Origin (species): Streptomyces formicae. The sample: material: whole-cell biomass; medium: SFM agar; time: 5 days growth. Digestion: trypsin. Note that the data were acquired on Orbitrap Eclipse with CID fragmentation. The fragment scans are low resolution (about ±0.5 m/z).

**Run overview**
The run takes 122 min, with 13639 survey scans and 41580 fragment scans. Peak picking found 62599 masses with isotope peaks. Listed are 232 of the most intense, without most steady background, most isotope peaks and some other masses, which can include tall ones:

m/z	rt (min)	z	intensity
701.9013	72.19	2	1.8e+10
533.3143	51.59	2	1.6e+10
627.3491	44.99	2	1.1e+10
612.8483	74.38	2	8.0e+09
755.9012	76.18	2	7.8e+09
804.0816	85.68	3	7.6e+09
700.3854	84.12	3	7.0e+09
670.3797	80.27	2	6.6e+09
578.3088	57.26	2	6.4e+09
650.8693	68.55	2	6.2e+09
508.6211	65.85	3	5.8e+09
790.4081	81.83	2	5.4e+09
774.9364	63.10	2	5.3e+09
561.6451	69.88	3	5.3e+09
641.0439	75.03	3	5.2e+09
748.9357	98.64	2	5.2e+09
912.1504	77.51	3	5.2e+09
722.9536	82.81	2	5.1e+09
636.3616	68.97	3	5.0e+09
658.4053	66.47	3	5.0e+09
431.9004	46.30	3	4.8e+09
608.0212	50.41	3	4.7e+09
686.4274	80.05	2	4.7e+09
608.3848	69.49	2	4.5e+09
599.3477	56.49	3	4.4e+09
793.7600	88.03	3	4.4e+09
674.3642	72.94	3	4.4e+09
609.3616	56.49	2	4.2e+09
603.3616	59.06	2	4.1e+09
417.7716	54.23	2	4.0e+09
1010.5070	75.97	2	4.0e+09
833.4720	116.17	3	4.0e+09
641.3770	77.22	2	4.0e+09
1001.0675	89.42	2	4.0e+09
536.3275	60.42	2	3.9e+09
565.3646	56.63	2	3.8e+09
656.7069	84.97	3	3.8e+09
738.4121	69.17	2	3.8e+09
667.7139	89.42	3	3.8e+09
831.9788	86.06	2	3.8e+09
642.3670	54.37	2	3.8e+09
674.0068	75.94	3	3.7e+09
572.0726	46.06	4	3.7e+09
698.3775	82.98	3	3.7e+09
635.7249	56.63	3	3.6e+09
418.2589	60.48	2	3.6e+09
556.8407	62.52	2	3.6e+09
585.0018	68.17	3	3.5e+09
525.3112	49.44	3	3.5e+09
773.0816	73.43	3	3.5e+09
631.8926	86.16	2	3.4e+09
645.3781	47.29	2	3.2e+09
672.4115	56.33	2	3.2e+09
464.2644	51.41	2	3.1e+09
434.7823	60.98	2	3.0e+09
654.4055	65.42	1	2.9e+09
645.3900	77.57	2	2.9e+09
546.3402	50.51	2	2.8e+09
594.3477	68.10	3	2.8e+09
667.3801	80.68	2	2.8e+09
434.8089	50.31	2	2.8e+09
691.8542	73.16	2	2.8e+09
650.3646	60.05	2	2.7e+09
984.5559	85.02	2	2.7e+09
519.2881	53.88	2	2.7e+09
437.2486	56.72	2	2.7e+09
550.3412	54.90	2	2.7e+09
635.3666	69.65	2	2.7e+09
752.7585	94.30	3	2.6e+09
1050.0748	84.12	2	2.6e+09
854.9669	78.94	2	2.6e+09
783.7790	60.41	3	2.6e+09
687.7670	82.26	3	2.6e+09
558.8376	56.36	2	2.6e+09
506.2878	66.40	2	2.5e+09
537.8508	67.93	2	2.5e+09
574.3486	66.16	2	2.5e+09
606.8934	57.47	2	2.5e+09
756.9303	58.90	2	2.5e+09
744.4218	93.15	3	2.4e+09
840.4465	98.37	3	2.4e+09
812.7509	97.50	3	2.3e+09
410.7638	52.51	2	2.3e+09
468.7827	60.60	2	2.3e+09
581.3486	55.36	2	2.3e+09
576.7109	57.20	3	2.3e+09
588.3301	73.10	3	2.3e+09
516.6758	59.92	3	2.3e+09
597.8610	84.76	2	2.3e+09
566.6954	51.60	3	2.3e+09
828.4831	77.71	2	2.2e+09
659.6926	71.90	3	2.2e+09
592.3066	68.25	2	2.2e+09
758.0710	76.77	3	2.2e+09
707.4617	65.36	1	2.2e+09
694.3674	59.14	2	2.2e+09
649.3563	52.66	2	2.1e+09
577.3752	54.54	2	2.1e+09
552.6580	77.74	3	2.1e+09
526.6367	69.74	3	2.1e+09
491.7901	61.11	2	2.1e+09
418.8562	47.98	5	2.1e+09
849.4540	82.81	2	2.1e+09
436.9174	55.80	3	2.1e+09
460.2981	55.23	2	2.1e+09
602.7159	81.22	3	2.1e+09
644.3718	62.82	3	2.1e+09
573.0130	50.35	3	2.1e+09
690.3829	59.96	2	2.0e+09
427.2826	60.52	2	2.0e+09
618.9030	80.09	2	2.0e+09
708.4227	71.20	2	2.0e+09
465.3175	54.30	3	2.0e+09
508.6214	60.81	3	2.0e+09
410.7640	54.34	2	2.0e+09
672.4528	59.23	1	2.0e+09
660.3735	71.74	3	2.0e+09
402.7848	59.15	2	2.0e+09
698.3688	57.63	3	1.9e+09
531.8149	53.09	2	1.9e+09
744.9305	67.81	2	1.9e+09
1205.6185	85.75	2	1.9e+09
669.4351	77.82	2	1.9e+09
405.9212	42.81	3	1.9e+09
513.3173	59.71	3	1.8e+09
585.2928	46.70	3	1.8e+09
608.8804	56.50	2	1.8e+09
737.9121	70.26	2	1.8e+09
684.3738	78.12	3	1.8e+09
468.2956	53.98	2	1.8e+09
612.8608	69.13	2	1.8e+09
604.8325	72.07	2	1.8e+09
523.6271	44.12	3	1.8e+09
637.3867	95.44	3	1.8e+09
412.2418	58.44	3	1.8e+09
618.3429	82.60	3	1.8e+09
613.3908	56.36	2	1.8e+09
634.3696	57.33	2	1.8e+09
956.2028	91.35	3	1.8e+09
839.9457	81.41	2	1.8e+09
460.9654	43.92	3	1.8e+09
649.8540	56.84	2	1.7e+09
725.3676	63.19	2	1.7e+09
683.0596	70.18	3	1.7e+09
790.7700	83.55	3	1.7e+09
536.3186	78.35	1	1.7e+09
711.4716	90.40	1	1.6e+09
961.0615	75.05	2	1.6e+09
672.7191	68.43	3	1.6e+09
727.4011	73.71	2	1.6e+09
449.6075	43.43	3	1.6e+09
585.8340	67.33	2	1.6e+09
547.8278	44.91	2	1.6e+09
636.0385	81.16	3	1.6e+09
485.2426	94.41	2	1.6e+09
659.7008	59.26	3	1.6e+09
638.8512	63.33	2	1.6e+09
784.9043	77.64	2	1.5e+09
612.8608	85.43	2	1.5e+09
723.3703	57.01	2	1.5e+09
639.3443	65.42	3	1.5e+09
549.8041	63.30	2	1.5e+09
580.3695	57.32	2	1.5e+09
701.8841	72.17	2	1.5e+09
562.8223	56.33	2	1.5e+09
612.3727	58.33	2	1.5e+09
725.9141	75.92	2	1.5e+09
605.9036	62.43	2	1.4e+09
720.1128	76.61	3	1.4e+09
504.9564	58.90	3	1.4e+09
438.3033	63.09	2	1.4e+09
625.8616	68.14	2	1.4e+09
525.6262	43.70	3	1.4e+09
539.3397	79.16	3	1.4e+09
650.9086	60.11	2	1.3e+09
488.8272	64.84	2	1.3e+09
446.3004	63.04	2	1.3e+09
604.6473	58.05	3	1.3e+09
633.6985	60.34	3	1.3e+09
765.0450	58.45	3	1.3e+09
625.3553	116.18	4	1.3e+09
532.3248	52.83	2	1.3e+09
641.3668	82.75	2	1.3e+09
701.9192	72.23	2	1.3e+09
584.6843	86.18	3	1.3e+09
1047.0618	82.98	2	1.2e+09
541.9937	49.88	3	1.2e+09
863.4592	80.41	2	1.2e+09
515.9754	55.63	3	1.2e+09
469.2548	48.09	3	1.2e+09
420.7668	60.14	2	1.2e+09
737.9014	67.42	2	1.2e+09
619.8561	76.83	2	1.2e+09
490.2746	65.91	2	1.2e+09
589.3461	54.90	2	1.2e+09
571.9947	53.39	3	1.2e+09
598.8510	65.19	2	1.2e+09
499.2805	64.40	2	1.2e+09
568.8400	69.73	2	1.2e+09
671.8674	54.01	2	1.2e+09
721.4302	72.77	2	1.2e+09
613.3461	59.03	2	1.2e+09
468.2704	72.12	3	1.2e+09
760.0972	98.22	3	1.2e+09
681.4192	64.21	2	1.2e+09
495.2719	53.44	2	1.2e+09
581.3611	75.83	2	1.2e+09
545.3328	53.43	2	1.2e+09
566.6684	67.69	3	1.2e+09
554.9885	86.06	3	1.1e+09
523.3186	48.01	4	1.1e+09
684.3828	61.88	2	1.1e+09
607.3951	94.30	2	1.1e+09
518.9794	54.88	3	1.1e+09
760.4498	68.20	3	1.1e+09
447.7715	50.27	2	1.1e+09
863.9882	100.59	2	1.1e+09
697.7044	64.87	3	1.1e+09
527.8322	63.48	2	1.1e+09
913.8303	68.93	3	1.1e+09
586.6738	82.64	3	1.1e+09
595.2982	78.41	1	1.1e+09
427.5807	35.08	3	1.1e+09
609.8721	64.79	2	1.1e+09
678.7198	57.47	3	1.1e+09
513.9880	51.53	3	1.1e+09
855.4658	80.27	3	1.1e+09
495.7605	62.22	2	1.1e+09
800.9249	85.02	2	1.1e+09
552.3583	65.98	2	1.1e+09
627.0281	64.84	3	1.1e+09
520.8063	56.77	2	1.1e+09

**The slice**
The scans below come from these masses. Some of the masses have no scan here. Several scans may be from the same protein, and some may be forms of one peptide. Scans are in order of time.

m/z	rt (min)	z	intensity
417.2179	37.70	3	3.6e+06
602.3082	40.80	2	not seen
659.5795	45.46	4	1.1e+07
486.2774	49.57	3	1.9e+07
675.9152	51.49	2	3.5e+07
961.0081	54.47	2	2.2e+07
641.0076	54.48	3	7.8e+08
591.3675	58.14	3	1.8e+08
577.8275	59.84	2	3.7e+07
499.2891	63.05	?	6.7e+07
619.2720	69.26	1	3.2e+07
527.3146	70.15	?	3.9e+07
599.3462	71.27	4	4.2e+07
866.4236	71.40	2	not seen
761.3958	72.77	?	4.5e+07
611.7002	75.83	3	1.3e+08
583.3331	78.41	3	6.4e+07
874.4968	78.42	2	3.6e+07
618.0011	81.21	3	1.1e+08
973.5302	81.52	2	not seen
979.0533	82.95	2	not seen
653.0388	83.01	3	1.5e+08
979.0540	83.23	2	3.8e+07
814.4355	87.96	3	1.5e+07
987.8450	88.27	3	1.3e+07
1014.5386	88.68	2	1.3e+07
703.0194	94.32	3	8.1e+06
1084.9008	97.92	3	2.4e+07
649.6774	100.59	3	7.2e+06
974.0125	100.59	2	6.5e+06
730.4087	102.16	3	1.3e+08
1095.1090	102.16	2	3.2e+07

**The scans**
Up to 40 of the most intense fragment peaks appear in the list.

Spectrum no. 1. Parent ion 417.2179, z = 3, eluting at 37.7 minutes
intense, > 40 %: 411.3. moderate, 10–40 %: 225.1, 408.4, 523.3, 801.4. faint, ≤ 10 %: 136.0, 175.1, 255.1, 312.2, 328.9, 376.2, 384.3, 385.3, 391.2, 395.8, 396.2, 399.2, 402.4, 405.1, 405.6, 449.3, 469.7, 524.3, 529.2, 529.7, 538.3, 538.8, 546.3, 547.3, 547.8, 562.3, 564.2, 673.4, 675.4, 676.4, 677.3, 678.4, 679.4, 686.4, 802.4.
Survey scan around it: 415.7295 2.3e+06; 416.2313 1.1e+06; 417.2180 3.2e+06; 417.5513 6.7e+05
Match: [TMTpro]-AFYDHHR (0.99)
From: Microbial-type PARG catalytic domain-containing protein (KY5_7469, A0A291QLT3)
Assignments:
* 136.0 = imm Y
* 175.1 = y1
* 225.1 = y3 2+
* 312.2 = y2
* 376.2 = b1
* 411.3 = precursor-H2O 3+
* 449.3 = y3
* 469.7 = b5 2+
* 523.3 = b2
* 524.3 = b2 13C
* 538.3 = b6 2+
* 546.3 = y4-H2O
* 564.2 = y4
* 686.4 = b3
* 801.4 = b4
* 802.4 = b4 13C

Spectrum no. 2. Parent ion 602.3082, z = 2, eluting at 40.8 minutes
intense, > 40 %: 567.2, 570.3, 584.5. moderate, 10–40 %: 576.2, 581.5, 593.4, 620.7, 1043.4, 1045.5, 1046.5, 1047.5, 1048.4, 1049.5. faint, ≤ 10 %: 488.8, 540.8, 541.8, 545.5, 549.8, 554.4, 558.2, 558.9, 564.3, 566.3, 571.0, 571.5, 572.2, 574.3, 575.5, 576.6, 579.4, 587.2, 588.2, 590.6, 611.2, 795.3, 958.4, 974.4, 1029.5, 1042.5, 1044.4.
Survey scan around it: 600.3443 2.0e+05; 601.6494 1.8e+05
Match: [TMTpro]-GAMSGSYAR (0.45)
From: Inositol transport system ATP-binding protein (KY5_6628, A0A291QJG4), if the peptide is right
Assignments:
* 564.3 = b3
* 593.4 = precursor-H2O 2+
* 795.3 = b6
* 958.4 = b7
* 1029.5 = b8

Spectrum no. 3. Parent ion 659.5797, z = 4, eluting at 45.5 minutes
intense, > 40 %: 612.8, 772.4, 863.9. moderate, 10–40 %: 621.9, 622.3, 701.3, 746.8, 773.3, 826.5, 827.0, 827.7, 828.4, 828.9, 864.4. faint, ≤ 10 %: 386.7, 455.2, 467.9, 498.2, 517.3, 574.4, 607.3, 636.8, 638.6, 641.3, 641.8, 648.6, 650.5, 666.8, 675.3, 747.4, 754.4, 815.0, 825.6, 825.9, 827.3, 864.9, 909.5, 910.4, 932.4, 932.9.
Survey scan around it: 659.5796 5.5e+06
Match: [TMTpro]-RNQLTEASQC[Carbamidomethyl]YAHPTGPGSTR (0.90)
From: Choice-of-anchor A family protein (KY5_0764, A0A291Q2F1)
Assignments:
* 386.7 = y8 2+
* 517.3 = y5
* 574.4 = y6
* 622.3 = b13 3+
* 666.8 = b9 2+
* 675.3 = y7
* 746.8 = b10 2+
* 754.4 = y8-H2O
* 772.4 = y8
* 773.3 = y8 13C
* 828.4 = b11 2+
* 863.9 = b12 2+
* 909.5 = y9
* 932.4 = b13 2+

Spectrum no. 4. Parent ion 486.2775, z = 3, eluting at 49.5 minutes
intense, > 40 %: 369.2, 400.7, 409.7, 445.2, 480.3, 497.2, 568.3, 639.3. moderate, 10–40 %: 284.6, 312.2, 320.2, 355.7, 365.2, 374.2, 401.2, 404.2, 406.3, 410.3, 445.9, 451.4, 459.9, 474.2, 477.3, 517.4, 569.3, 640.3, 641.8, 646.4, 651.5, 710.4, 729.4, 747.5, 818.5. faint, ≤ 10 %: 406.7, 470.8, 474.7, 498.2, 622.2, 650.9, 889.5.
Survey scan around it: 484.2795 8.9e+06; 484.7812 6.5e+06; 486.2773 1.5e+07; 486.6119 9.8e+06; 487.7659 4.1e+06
Match: [TMTpro]-VLETAAAQGHR (0.99)
From: Microbial-type PARG catalytic domain-containing protein (KY5_7469, A0A291QLT3)
Assignments:
* 284.6 = y5 2+
* 312.2 = y2
* 320.2 = y6 2+
* 355.7 = y7 2+
* 369.2 = y3
* 400.7 = b5-H2O 2+
* 404.2 = b1
* 406.3 = y8 2+
* 409.7 = b5 2+
* 445.2 = b6 2+
* 470.8 = y9 2+
* 480.3 = precursor-H2O 3+
* 497.2 = y4
* 498.2 = y4 13C
* 517.4 = b2
* 568.3 = y5
* 569.3 = y5 13C
* 639.3 = y6
* 640.3 = y6 13C
* 641.8 = b10 2+
* 646.4 = b3
* 710.4 = y7
* 729.4 = b4-H2O
* 747.5 = b4
* 818.5 = b5
* 889.5 = b6

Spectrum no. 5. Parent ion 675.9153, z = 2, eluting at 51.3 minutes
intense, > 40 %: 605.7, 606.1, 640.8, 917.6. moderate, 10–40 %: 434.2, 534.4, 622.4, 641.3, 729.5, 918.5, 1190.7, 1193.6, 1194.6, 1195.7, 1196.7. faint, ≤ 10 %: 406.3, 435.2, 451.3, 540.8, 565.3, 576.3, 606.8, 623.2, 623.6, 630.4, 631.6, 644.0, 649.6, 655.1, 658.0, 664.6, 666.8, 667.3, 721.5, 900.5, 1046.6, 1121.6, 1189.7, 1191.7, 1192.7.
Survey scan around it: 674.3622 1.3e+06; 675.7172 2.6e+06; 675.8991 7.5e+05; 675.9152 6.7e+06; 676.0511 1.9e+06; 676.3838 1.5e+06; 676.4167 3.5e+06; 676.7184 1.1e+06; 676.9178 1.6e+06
Match: [TMTpro]-EPVVGNK[TMTpro] (0.99)
From: Beta-galactosidase (KY5_7374, A0A291QLF4)
Assignments:
* 406.3 = a1
* 434.2 = b1
* 435.2 = b1 13C
* 451.3 = y1
* 565.3 = y2
* 622.4 = y3
* 623.2 = y3 13C
* 630.4 = b3
* 666.8 = precursor-H2O 2+
* 721.5 = y4
* 729.5 = b4
* 917.6 = y6
* 918.5 = y6 13C

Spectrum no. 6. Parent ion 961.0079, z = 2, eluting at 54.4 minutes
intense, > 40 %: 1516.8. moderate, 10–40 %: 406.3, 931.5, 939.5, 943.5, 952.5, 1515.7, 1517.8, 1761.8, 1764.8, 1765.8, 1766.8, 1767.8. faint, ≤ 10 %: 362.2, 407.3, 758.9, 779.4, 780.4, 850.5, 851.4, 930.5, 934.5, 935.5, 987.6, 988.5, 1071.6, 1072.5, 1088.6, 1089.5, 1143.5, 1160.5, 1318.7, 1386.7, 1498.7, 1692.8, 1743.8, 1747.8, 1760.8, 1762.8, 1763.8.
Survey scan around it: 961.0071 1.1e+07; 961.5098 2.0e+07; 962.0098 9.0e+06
Match: [TMTpro]-TPTGTATHAGGETLFR (0.90)
From: Choice-of-anchor A family protein (KY5_0764, A0A291Q2F1)
Assignments:
* 406.3 = b1
* 407.3 = b1 13C
* 779.4 = y7
* 850.5 = y8
* 934.5 = b7
* 987.6 = y9
* 1088.6 = y10
* 1498.7 = y15-NH3
* 1515.7 = y15

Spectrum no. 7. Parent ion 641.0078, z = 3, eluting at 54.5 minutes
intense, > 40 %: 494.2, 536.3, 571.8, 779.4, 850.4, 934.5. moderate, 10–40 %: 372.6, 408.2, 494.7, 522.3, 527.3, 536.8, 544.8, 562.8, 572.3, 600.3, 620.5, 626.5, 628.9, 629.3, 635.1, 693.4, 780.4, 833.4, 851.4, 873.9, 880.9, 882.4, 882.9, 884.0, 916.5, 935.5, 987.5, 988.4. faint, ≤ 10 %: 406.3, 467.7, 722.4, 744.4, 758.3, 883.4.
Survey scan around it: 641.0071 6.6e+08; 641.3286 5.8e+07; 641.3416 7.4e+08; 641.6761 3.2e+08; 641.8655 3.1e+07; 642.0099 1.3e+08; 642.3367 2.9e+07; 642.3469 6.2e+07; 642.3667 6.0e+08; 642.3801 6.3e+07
The same neutral mass as scan 6, in a different charge state and at about the same time. The peaks in common include scan 6's b1, b7, y7, y8 and y9.
Match: [TMTpro]-TPTGTATHAGGETLFR (0.99)
From: Choice-of-anchor A family protein (KY5_0764, A0A291Q2F1)
Assignments:
* 406.3 = b1
* 494.2 = y9 2+
* 527.3 = b8-H2O 2+
* 536.3 = y4
* 544.8 = y10 2+
* 562.8 = b9-H2O 2+
* 571.8 = b9 2+
* 600.3 = b10 2+
* 629.3 = b11 2+
* 635.1 = precursor-H2O 3+
* 693.4 = b12 2+
* 722.4 = y6
* 758.3 = y15 2+
* 779.4 = y7
* 780.4 = y7 13C
* 833.4 = b6
* 850.4 = y8
* 851.4 = y8 13C
* 873.9 = b15 2+
* 916.5 = b7-H2O
* 934.5 = b7
* 935.5 = b7 13C
* 987.5 = y9
* 988.4 = y9 13C

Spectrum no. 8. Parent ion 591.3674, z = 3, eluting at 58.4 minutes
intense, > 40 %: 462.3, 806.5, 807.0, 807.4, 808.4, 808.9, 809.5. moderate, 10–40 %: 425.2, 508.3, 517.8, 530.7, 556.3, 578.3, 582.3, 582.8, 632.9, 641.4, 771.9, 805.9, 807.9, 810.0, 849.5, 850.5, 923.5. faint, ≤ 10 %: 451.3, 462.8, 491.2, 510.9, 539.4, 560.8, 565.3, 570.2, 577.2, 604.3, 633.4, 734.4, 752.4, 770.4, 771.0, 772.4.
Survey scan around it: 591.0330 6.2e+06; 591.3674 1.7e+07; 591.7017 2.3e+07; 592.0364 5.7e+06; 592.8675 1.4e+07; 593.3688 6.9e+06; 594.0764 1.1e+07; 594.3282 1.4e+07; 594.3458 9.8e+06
Match: [TMTpro]-GEK[TMTpro]PPFGK[TMTpro] (0.99)
From: Beta-galactosidase (KY5_7374, A0A291QLF4)
Assignments:
* 425.2 = y5 2+
* 451.3 = y1
* 462.3 = b3 2+
* 491.2 = b2
* 508.3 = y2
* 510.9 = b4 2+
* 632.9 = b6 2+
* 641.4 = y6 2+
* 752.4 = y4
* 849.5 = y5
* 850.5 = y5 13C
* 923.5 = b3

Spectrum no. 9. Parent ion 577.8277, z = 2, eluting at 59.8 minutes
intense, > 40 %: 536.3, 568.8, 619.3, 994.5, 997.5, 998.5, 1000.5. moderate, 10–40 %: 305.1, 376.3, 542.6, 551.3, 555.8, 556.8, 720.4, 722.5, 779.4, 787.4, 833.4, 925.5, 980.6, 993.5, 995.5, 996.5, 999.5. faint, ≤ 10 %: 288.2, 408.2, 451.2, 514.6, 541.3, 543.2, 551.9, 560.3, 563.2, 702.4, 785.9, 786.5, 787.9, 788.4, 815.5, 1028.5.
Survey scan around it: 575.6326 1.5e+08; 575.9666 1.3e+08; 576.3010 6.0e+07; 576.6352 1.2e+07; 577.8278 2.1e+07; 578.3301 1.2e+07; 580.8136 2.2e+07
Match: [TMTpro]-AGGETLFR (0.99)
From: Choice-of-anchor A family protein (KY5_0764, A0A291Q2F1)
Assignments:
* 305.1 = y2-NH3
* 376.3 = b1
* 536.3 = y4
* 568.8 = precursor-H2O 2+
* 619.3 = b4
* 702.4 = b5-H2O
* 720.4 = b5
* 779.4 = y7
* 815.5 = b6-H2O
* 833.4 = b6
* 980.6 = b7

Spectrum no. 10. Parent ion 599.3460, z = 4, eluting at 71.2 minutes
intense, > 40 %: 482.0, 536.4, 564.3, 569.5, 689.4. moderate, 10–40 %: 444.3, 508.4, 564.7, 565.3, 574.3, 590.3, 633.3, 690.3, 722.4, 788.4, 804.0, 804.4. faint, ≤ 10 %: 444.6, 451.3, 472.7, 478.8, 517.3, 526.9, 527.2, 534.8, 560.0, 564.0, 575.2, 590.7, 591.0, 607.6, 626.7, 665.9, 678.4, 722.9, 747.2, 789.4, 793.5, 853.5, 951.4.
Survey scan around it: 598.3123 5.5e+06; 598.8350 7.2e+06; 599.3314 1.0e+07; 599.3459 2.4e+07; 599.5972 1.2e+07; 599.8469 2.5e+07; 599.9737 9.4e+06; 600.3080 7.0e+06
Match: unidentified

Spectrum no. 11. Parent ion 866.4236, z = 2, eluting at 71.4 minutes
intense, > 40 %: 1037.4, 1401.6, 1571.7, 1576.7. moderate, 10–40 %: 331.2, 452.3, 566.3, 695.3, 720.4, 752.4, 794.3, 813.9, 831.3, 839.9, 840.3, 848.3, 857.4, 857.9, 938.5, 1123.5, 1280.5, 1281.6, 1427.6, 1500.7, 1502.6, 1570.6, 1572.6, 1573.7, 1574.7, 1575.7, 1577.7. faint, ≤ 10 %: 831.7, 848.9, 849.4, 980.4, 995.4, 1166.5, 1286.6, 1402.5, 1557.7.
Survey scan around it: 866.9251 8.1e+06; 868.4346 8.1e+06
Match: [TMTpro]-FNEGWGQYDVGR (0.99)
From: Beta-galactosidase (KY5_7374, A0A291QLF4)
Assignments:
* 331.2 = y3
* 452.3 = b1
* 566.3 = b2
* 695.3 = b3
* 720.4 = y6-NH3
* 752.4 = b4
* 794.3 = y7
* 857.4 = precursor-H2O 2+
* 938.5 = b5
* 980.4 = y8
* 995.4 = b6
* 1037.4 = y9
* 1123.5 = b7
* 1166.5 = y10
* 1280.5 = y11
* 1281.6 = y11 13C
* 1286.6 = b8
* 1401.6 = b9
* 1402.5 = b9 13C
* 1500.7 = b10
* 1557.7 = b11

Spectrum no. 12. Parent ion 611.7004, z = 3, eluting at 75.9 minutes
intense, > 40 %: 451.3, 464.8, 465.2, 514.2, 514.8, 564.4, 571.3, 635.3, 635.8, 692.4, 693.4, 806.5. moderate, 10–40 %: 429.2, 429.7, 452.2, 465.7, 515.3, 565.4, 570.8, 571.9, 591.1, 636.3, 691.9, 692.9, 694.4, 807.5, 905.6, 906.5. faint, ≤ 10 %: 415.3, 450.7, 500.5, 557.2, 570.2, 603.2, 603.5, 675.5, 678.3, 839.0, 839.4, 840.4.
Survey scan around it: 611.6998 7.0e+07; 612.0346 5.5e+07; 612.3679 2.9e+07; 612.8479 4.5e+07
Match: [TMTpro]-AWGTHAVLELK[TMTpro] (0.99)
From: Putative membrane protein (KY5_3110c, A0A291Q989)
Assignments:
* 429.2 = b5 2+
* 451.3 = y1
* 452.2 = y1 13C
* 464.8 = b6 2+
* 514.8 = b7 2+
* 557.2 = y7 2+
* 564.4 = y2
* 565.4 = y2 13C
* 571.3 = b8 2+
* 635.8 = b9 2+
* 675.5 = y3-H2O
* 691.9 = b10 2+
* 806.5 = y4
* 807.5 = y4 13C
* 839.4 = b5-H2O
* 905.6 = y5

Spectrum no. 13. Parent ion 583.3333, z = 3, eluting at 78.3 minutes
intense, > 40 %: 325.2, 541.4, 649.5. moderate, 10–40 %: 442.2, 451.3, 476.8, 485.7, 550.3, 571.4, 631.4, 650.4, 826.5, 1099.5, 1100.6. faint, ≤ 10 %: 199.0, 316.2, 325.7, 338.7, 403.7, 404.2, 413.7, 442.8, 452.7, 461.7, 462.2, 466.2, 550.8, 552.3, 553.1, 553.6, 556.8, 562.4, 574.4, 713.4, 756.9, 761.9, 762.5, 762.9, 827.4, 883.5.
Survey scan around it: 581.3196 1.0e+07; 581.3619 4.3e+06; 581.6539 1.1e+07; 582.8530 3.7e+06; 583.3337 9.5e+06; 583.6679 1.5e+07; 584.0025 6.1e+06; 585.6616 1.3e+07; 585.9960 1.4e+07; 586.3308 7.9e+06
Match: [TMTpro]-NFFLGSEPTK[TMTpro] (0.99)
From: Inositol transport system ATP-binding protein (KY5_6628, A0A291QJG4)
Assignments:
* 325.2 = y3 2+
* 413.7 = b4 2+
* 442.2 = b5 2+
* 451.3 = y1
* 452.7 = y6-H2O 2+
* 462.2 = y6 2+
* 476.8 = b6-H2O 2+
* 485.7 = b6 2+
* 541.4 = b7-H2O 2+
* 550.3 = b7 2+
* 552.3 = y2
* 631.4 = y3-H2O
* 649.5 = y3
* 650.4 = y3 13C
* 713.4 = b3
* 826.5 = b4
* 827.4 = b4 13C
* 883.5 = b5
* 1099.5 = b7
* 1100.6 = b7 13C

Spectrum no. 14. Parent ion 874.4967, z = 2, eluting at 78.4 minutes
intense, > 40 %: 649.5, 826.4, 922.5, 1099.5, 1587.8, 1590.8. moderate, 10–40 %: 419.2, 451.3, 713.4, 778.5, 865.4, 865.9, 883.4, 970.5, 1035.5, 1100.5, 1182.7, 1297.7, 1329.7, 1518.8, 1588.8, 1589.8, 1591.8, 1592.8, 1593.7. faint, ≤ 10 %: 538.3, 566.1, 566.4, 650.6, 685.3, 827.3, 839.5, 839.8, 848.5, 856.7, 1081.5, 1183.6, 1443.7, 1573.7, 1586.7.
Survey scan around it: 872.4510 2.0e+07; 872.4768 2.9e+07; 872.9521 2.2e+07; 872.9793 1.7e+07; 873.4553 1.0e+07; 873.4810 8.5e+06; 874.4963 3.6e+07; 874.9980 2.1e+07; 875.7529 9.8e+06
The same neutral mass as scan 13, in a different charge state and at about the same time. Recurring here: scan 13's b3, b4, b5, b7, y1 and y3.
Match: [TMTpro]-NFFLGSEPTK[TMTpro] (0.99)
From: Inositol transport system ATP-binding protein (KY5_6628, A0A291QJG4)
Assignments:
* 419.2 = b1
* 451.3 = y1
* 538.3 = a2
* 566.4 = b2
* 649.5 = y3
* 650.6 = y3 13C
* 685.3 = a3
* 713.4 = b3
* 778.5 = y4
* 826.4 = b4
* 827.3 = b4 13C
* 848.5 = y5-NH3
* 883.4 = b5
* 922.5 = y6
* 970.5 = b6
* 1035.5 = y7
* 1081.5 = b7-H2O
* 1099.5 = b7
* 1100.5 = b7 13C
* 1182.7 = y8
* 1183.6 = y8 13C
* 1297.7 = b9
* 1329.7 = y9

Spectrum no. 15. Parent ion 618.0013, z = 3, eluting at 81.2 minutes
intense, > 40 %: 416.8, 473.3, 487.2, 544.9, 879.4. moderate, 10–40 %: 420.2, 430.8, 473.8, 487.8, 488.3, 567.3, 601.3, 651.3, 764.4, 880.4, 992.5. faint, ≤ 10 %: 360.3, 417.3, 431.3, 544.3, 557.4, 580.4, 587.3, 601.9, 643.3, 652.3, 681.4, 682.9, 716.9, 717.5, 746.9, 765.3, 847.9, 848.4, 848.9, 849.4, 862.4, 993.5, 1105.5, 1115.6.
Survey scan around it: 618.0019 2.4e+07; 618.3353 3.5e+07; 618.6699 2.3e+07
Match: unassigned

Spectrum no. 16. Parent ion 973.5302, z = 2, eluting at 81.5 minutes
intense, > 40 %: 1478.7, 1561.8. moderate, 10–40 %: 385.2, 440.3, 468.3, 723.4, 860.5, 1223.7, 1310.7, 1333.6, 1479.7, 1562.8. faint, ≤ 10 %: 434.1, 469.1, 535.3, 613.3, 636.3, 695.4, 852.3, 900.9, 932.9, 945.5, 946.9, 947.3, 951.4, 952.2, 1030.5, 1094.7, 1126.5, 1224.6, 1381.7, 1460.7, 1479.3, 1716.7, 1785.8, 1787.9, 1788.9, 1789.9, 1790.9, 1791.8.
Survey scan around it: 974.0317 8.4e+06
Match: [TMTpro]-YPASPPITSDLDPLR (0.99)
From: Putative integral membrane protein (KY5_3838, A0A291QBH4)
Assignments:
* 385.2 = y3
* 440.3 = a1
* 468.3 = b1
* 469.1 = b1 13C
* 613.3 = y5
* 636.3 = b3
* 695.4 = a4
* 723.4 = b4
* 1030.5 = b7
* 1126.5 = y10
* 1223.7 = y11
* 1224.6 = y11 13C
* 1310.7 = y12
* 1333.6 = b10
* 1381.7 = y13
* 1460.7 = y14-H2O
* 1478.7 = y14
* 1561.8 = b12
* 1562.8 = b12 13C

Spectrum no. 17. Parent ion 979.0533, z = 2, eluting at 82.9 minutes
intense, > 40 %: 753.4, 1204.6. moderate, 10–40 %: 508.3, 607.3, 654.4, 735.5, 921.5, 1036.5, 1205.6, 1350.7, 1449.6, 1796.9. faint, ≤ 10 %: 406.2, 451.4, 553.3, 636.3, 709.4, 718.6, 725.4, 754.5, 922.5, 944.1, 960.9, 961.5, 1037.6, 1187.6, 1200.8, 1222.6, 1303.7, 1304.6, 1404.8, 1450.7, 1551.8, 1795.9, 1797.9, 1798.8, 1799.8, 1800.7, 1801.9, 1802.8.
Match: [TMTpro]-TFTVPADWQVGK[TMTpro] (0.99)
From: Beta-galactosidase (KY5_7374, A0A291QLF4)
Assignments:
* 406.2 = b1
* 451.4 = y1
* 508.3 = y2
* 553.3 = b2
* 607.3 = y3
* 636.3 = b3-H2O
* 654.4 = b3
* 725.4 = a4
* 735.5 = y4
* 753.4 = b4
* 754.5 = b4 13C
* 921.5 = y5 or b6
* 1036.5 = y6 or b7
* 1187.6 = y8-NH3
* 1204.6 = y8
* 1205.6 = y8 13C
* 1222.6 = b8
* 1303.7 = y9
* 1304.6 = y9 13C
* 1350.7 = b9
* 1404.8 = y10
* 1449.6 = b10
* 1450.7 = b10 13C
* 1551.8 = y11

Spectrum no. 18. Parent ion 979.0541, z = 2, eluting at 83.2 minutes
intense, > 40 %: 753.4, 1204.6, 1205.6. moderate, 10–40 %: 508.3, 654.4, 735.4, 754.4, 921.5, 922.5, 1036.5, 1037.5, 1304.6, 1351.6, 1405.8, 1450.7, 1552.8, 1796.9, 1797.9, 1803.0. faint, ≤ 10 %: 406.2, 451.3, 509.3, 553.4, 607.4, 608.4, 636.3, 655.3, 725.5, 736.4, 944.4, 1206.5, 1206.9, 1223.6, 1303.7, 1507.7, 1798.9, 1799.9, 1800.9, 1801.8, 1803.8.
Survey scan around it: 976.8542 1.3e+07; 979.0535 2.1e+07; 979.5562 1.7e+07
The same precursor as scan 17 and at about the same time. Recurring here: scan 17's b2, b3, b4, y1, y2, y3, y8 and y9.
Match: [TMTpro]-TFTVPADWQVGK[TMTpro] (0.99)
From: Beta-galactosidase (KY5_7374, A0A291QLF4)
Assignments:
* 406.2 = b1
* 451.3 = y1
* 508.3 = y2
* 509.3 = y2 13C
* 553.4 = b2
* 607.4 = y3
* 636.3 = b3-H2O
* 654.4 = b3
* 655.3 = b3 13C
* 725.5 = a4
* 735.4 = y4 or b4-H2O
* 753.4 = b4
* 921.5 = y5 or b6
* 1036.5 = b7 or y6
* 1204.6 = y8
* 1205.6 = b8-NH3
* 1206.5 = b8-NH3 13C
* 1303.7 = y9

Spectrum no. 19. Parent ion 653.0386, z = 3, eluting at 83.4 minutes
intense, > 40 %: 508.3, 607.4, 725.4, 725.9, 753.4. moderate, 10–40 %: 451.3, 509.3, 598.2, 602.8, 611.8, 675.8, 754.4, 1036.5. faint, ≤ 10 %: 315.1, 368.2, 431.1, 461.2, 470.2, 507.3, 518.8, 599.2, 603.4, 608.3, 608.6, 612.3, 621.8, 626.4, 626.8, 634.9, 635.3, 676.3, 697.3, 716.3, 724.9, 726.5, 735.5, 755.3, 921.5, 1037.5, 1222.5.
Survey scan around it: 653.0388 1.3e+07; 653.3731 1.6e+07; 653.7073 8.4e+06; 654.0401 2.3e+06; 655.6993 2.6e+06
The same neutral mass as scan 18, at another charge and at about the same time. The peaks in common include scan 18's b4, y1, y2 and y3.
Match: [TMTpro]-TFTVPADWQVGK[TMTpro] (0.98)
From: Beta-galactosidase (KY5_7374, A0A291QLF4)
Assignments:
* 368.2 = y4 2+
* 451.3 = y1
* 508.3 = y2
* 509.3 = y2 13C
* 602.8 = y8 2+ or b8-H2O 2+
* 607.4 = y3
* 608.3 = y3 13C
* 611.8 = b8 2+
* 626.4 = a3
* 675.8 = b9 2+
* 725.4 = b10 2+
* 735.5 = y4
* 753.4 = b4
* 754.4 = b4 13C
* 1036.5 = y6 or b7
* 1222.5 = b8

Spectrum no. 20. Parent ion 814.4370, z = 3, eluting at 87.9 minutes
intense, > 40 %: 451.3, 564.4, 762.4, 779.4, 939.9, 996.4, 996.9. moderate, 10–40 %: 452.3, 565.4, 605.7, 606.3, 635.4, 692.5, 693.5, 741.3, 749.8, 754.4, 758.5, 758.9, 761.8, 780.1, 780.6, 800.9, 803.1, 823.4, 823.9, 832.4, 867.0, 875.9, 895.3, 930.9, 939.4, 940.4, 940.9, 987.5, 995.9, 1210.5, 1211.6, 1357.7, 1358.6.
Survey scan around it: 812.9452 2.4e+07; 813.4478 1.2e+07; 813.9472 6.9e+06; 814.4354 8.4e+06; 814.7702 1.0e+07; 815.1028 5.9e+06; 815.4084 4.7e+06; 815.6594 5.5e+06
Match: [TMTpro]-ATGGQTDQFFGTFSGALK[TMTpro] (0.90)
From: Putative integral membrane protein (KY5_3838, A0A291QBH4)
Assignments:
* 451.3 = y1
* 452.3 = y1 13C
* 564.4 = y2
* 565.4 = y2 13C
* 605.7 = b9 2+
* 635.4 = y3
* 692.5 = y4
* 693.5 = y4 13C
* 754.4 = y11 2+
* 758.5 = b12 2+
* 762.4 = y5-NH3
* 779.4 = y5
* 832.4 = b13 2+
* 875.9 = b14 2+
* 939.9 = b16 2+
* 996.4 = b17 2+
* 1210.5 = b9
* 1357.7 = b10

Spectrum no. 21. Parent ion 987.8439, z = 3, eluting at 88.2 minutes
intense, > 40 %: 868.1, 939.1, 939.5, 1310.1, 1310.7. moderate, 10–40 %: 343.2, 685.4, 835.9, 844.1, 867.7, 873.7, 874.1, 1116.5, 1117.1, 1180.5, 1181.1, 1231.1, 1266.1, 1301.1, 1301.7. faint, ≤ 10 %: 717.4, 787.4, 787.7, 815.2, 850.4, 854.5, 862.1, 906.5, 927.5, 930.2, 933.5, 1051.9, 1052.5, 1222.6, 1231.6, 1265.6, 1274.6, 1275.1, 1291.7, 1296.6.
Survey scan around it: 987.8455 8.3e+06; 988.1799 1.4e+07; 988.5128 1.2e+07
Match: [TMTpro]-LAIDHWVDDWDK[TMTpro]EQTSAPVQ (0.99)
From: Beta-galactosidase (KY5_7374, A0A291QLF4)
Assignments:
* 343.2 = y3
* 685.4 = b9 2+
* 717.4 = b4
* 835.9 = b11 2+
* 850.4 = b16 3+
* 874.1 = b17 3+
* 906.5 = b18 3+
* 939.5 = b19 3+
* 1051.9 = b12 2+
* 1116.5 = b13 2+
* 1180.5 = y17 2+ or b14 2+
* 1231.1 = b15 2+
* 1265.6 = b16-H2O 2+
* 1275.1 = b16 2+
* 1291.7 = y9
* 1301.1 = b17-H2O 2+
* 1310.1 = b17 2+

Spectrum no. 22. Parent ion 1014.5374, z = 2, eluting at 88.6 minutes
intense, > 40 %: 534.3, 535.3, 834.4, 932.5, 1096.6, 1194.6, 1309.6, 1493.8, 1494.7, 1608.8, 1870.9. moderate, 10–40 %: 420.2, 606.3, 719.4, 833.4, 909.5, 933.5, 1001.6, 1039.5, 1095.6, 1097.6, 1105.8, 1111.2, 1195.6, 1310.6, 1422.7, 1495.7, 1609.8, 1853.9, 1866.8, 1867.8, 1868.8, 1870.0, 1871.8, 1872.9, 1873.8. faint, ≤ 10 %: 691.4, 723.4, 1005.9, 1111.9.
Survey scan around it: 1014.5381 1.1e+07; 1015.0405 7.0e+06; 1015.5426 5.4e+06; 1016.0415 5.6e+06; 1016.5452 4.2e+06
Match: [TMTpro]-DDAINVYVGQDFLVR (0.99)
From: Choice-of-anchor A family protein (KY5_0764, A0A291Q2F1)
Assignments:
* 420.2 = b1
* 534.3 = y4
* 535.3 = b2
* 606.3 = b3
* 691.4 = a4
* 719.4 = b4
* 833.4 = b5
* 834.4 = y7
* 932.5 = b6
* 933.5 = y8
* 1095.6 = b7
* 1096.6 = y9
* 1097.6 = y9 13C
* 1194.6 = b8
* 1195.6 = y10
* 1309.6 = y11
* 1310.6 = y11 13C
* 1422.7 = y12
* 1493.8 = y13
* 1608.8 = y14
* 1609.8 = y14 13C
* 1853.9 = b14

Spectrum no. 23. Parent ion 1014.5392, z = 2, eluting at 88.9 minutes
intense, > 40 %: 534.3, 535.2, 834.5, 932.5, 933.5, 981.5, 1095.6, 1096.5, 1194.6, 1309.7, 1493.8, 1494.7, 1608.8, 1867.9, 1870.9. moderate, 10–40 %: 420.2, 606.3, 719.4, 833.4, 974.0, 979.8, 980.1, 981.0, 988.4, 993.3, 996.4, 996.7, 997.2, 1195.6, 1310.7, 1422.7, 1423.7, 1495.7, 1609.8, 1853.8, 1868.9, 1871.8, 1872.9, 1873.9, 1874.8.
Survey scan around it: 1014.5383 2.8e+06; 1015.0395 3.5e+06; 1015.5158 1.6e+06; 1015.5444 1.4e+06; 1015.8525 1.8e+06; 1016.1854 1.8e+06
Same precursor as scan 22 and at about the same time. The peaks in common include scan 22's y7, y8, y9, y10, y11, y12, y13 and y14.
Match: [TMTpro]-DDAINVYVGQDFLVR (0.99)
From: Choice-of-anchor A family protein (KY5_0764, A0A291Q2F1)
Assignments:
* 420.2 = b1
* 534.3 = y4
* 535.2 = b2
* 606.3 = b3
* 719.4 = b4
* 833.4 = b5
* 834.5 = y7
* 932.5 = b6
* 933.5 = y8
* 1095.6 = b7
* 1096.5 = y9
* 1194.6 = b8
* 1195.6 = y10
* 1309.7 = y11
* 1310.7 = y11 13C
* 1422.7 = y12
* 1423.7 = y12 13C
* 1493.8 = y13
* 1494.7 = b11
* 1495.7 = b11 13C
* 1608.8 = y14
* 1609.8 = y14 13C
* 1853.8 = b14

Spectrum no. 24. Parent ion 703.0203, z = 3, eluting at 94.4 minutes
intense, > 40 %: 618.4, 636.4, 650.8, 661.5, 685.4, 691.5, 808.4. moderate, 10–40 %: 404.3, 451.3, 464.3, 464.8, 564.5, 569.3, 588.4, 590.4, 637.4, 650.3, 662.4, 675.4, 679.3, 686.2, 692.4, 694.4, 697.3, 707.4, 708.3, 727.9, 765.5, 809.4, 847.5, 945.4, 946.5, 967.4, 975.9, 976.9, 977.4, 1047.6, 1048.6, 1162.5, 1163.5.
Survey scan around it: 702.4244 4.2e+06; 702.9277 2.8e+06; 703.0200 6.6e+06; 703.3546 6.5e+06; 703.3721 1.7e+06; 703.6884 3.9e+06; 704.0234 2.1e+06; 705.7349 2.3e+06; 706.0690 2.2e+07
Match: [TMTpro]-VWAWAEDHTAGFWAR (0.99)
From: Mycothiol-dependent maleylpyruvate isomerase metal-binding domain-containing protein (KY5_5801, A0A291QGI3)
Assignments:
* 404.3 = b1
* 590.4 = b2
* 618.4 = y5-H2O
* 636.4 = y5
* 637.4 = y5 13C
* 650.8 = b8 2+
* 661.5 = b3
* 662.4 = b3 13C
* 697.3 = precursor-H2O 3+
* 707.4 = y6
* 808.4 = y7
* 809.4 = y7 13C
* 847.5 = b4
* 945.4 = y8
* 967.4 = b14 2+
* 1047.6 = b6
* 1162.5 = b7

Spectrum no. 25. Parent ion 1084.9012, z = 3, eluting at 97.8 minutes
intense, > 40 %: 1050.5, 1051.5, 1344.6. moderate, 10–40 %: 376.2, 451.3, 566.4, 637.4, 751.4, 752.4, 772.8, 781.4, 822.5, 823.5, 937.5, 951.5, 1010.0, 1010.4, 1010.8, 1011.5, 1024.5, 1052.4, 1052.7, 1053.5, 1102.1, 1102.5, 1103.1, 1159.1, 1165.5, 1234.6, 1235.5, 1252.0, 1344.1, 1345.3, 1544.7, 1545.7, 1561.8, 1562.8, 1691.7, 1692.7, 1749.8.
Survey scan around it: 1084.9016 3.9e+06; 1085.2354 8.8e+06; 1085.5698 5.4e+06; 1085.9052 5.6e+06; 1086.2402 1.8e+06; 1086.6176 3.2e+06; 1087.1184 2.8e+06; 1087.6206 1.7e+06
Match: [TMTpro]-APN[Deamidated]GYELPSPNVFGPLELTEANADK[TMTpro] (0.90)
From: Choice-of-anchor A family protein (KY5_0764, A0A291Q2F1)
Assignments:
* 376.2 = b1
* 451.3 = y1
* 566.4 = y2
* 637.4 = y3
* 751.4 = y4
* 752.4 = y4 13C
* 781.4 = y12 2+
* 822.5 = y5
* 823.5 = y5 13C
* 937.5 = b6
* 951.5 = y6
* 1010.4 = y16 2+
* 1050.5 = b7
* 1051.5 = b7 13C
* 1102.5 = y18 2+
* 1159.1 = y19 2+
* 1165.5 = y8
* 1234.6 = b9
* 1235.5 = b9 13C
* 1252.0 = b21 2+
* 1344.6 = b23 2+
* 1544.7 = b12
* 1545.7 = b12 13C
* 1561.8 = y12
* 1562.8 = y12 13C
* 1691.7 = b13

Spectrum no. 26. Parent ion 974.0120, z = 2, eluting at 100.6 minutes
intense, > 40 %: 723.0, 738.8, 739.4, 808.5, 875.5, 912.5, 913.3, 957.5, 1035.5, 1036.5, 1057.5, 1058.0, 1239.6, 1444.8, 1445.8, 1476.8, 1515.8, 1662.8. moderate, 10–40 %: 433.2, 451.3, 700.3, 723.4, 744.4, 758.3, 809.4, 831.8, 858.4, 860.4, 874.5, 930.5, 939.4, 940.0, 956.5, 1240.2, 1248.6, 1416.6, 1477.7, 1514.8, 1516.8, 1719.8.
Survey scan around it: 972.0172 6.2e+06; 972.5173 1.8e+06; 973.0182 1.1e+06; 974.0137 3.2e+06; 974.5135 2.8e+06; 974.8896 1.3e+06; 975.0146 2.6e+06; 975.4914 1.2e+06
Match: [TMTpro]-APNGYDLPDPAVFGPL (0.50)
From: Choice-of-anchor A family protein (KY5_0764, A0A291Q2F1), if the peptide is right
Assignments:
* 433.2 = y4
* 700.3 = y7
* 912.5 = y9
* 1035.5 = b7
* 1514.8 = b12

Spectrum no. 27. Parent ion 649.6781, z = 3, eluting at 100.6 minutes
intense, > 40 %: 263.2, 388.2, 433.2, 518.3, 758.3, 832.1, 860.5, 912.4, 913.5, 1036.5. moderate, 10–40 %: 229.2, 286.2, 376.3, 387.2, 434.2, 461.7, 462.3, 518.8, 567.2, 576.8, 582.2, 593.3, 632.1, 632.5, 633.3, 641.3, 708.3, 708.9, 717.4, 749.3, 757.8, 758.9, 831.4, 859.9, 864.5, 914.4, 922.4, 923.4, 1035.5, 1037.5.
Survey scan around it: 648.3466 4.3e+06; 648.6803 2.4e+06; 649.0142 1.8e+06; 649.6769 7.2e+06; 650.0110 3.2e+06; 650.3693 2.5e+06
Match: [TMTpro]-APNGYDLPDPAVFGPL (0.90)
From: Choice-of-anchor A family protein (KY5_0764, A0A291Q2F1)
Assignments:
* 229.2 = y2
* 286.2 = y3
* 376.3 = b1
* 433.2 = y4
* 567.2 = b8 2+
* 708.3 = b11 2+
* 758.3 = b12 2+
* 831.4 = b13 2+
* 859.9 = b14 2+
* 912.4 = y9
* 922.4 = b6
* 923.4 = b6 13C
* 1035.5 = b7

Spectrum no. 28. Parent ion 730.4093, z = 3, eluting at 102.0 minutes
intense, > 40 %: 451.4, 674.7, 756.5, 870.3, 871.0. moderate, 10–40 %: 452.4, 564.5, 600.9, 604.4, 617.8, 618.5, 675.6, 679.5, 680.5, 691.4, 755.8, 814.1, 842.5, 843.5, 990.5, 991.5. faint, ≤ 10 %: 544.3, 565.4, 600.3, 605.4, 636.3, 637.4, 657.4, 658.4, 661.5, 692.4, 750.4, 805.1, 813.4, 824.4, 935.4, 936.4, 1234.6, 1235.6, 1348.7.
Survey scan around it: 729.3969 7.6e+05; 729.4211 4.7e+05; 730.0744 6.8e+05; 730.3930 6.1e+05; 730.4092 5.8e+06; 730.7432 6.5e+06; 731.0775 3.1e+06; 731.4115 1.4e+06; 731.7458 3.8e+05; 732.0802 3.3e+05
Match: [TMTpro]-LWSPSDPFLYDLK[TMTpro] (0.99)
From: Beta-galactosidase (KY5_7374, A0A291QLF4)
Assignments:
* 451.4 = y1
* 452.4 = y1 13C
* 544.3 = b7 2+
* 564.5 = y2
* 565.4 = y2 13C
* 600.3 = y7 2+
* 604.4 = b2
* 605.4 = b2 13C
* 617.8 = b8 2+
* 661.5 = y3-H2O
* 674.7 = b9 2+
* 679.5 = y3
* 680.5 = y3 13C
* 691.4 = b3
* 692.4 = b3 13C
* 750.4 = y10 2+
* 755.8 = b10 2+
* 813.4 = b11 2+
* 824.4 = y4-H2O
* 842.5 = y4
* 843.5 = y4 13C
* 870.3 = b12 2+
* 990.5 = b6
* 991.5 = b6 13C
* 1234.6 = b8

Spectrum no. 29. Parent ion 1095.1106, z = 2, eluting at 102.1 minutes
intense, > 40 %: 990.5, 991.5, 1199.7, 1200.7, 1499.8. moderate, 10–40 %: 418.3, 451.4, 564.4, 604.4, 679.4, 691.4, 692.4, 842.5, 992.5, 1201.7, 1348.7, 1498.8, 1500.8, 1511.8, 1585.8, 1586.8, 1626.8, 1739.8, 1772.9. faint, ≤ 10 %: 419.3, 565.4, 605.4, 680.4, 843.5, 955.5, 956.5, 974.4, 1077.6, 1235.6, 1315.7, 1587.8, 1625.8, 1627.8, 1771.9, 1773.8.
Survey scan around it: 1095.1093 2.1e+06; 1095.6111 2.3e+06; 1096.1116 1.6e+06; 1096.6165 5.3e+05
The same neutral mass as scan 28, at another charge and at about the same time. Recurring here: that scan's b2, b3, b6, y1, y2, y3 and y4.
Match: [TMTpro]-LWSPSDPFLYDLK[TMTpro] (0.99)
From: Beta-galactosidase (KY5_7374, A0A291QLF4)
Assignments:
* 418.3 = b1
* 419.3 = b1 13C
* 451.4 = y1
* 564.4 = y2
* 565.4 = y2 13C
* 604.4 = b2
* 605.4 = b2 13C
* 679.4 = y3
* 680.4 = y3 13C
* 691.4 = b3
* 692.4 = b3 13C
* 842.5 = y4
* 843.5 = y4 13C
* 955.5 = y5
* 990.5 = b6
* 1199.7 = y7
* 1498.8 = y10
* 1585.8 = y11
* 1625.8 = b11
* 1771.9 = y12

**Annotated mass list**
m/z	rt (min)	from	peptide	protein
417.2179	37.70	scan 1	[TMTpro]-AFYDHHR	Microbial-type PARG catalytic domain-containing protein (A0A291QLT3)
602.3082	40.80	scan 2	[TMTpro]-GAMSGSYAR (only a guess)	Inositol transport system ATP-binding protein (A0A291QJG4), if the peptide is right
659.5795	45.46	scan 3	[TMTpro]-RNQLTEASQC[Carbamidomethyl]YAHPTGPGSTR	Choice-of-anchor A family protein (A0A291Q2F1)
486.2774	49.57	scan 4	[TMTpro]-VLETAAAQGHR	Microbial-type PARG catalytic domain-containing protein (A0A291QLT3)
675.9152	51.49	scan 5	[TMTpro]-EPVVGNK[TMTpro]	Beta-galactosidase (A0A291QLF4)
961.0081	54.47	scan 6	[TMTpro]-TPTGTATHAGGETLFR	Choice-of-anchor A family protein (A0A291Q2F1)
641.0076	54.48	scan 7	[TMTpro]-TPTGTATHAGGETLFR	Choice-of-anchor A family protein (A0A291Q2F1)
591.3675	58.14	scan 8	[TMTpro]-GEK[TMTpro]PPFGK[TMTpro]	Beta-galactosidase (A0A291QLF4)
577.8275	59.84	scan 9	[TMTpro]-AGGETLFR	Choice-of-anchor A family protein (A0A291Q2F1)
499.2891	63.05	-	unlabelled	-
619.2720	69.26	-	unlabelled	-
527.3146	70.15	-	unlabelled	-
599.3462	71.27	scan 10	unlabelled	-
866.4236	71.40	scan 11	[TMTpro]-FNEGWGQYDVGR	Beta-galactosidase (A0A291QLF4)
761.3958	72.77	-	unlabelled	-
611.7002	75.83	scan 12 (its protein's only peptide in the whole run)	[TMTpro]-AWGTHAVLELK[TMTpro]	Putative membrane protein (A0A291Q989) (rests on one peptide)
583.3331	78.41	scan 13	[TMTpro]-NFFLGSEPTK[TMTpro]	Inositol transport system ATP-binding protein (A0A291QJG4)
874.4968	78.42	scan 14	[TMTpro]-NFFLGSEPTK[TMTpro]	Inositol transport system ATP-binding protein (A0A291QJG4)
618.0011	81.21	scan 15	unlabelled	-
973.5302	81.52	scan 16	[TMTpro]-YPASPPITSDLDPLR	Putative integral membrane protein (A0A291QBH4)
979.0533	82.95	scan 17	[TMTpro]-TFTVPADWQVGK[TMTpro]	Beta-galactosidase (A0A291QLF4)
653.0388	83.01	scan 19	[TMTpro]-TFTVPADWQVGK[TMTpro]	Beta-galactosidase (A0A291QLF4)
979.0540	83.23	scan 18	[TMTpro]-TFTVPADWQVGK[TMTpro]	Beta-galactosidase (A0A291QLF4)
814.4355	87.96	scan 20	[TMTpro]-ATGGQTDQFFGTFSGALK[TMTpro]	Putative integral membrane protein (A0A291QBH4)
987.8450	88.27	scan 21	[TMTpro]-LAIDHWVDDWDK[TMTpro]EQTSAPVQ	Beta-galactosidase (A0A291QLF4)
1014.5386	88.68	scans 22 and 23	[TMTpro]-DDAINVYVGQDFLVR	Choice-of-anchor A family protein (A0A291Q2F1)
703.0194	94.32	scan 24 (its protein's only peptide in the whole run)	[TMTpro]-VWAWAEDHTAGFWAR	Mycothiol-dependent maleylpyruvate isomerase metal-binding domain-containing protein (A0A291QGI3) (rests on one peptide)
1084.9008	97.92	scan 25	[TMTpro]-APN[Deamidated]GYELPSPNVFGPLELTEANADK[TMTpro]	Choice-of-anchor A family protein (A0A291Q2F1)
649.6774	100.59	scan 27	[TMTpro]-APNGYDLPDPAVFGPL	Choice-of-anchor A family protein (A0A291Q2F1)
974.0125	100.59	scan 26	[TMTpro]-APNGYDLPDPAVFGPL (only a guess)	Choice-of-anchor A family protein (A0A291Q2F1), if the peptide is right
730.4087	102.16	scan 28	[TMTpro]-LWSPSDPFLYDLK[TMTpro]	Beta-galactosidase (A0A291QLF4)
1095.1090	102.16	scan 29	[TMTpro]-LWSPSDPFLYDLK[TMTpro]	Beta-galactosidase (A0A291QLF4)

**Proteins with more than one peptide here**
- Scans 1 and 4: 2 peptides of Microbial-type PARG catalytic domain-containing protein (KY5_7469, A0A291QLT3). These scans cover residues 125-131 and 200-210 of its 282 residues.
- Scans 3, 6, 7, 9, 22, 23, 25 and 27: 6 peptides of Choice-of-anchor A family protein (KY5_0764, A0A291Q2F1). These scans cover residues 82-96, 193-229, 449-473 and 561-576 of its 828 residues. Scan 26 may belong here too.
- Scans 5, 8, 11, 17, 18, 19, 21, 28 and 29: 6 peptides of Beta-galactosidase (KY5_7374, A0A291QLF4). These scans cover residues 127-146, 259-265, 348-355, 386-397, 555-567 and 707-718 of its 875 residues.
- Scans 16 and 20: 2 peptides of Putative integral membrane protein (KY5_3838, A0A291QBH4). These scans cover residues 66-80 and 189-206 of its 453 residues.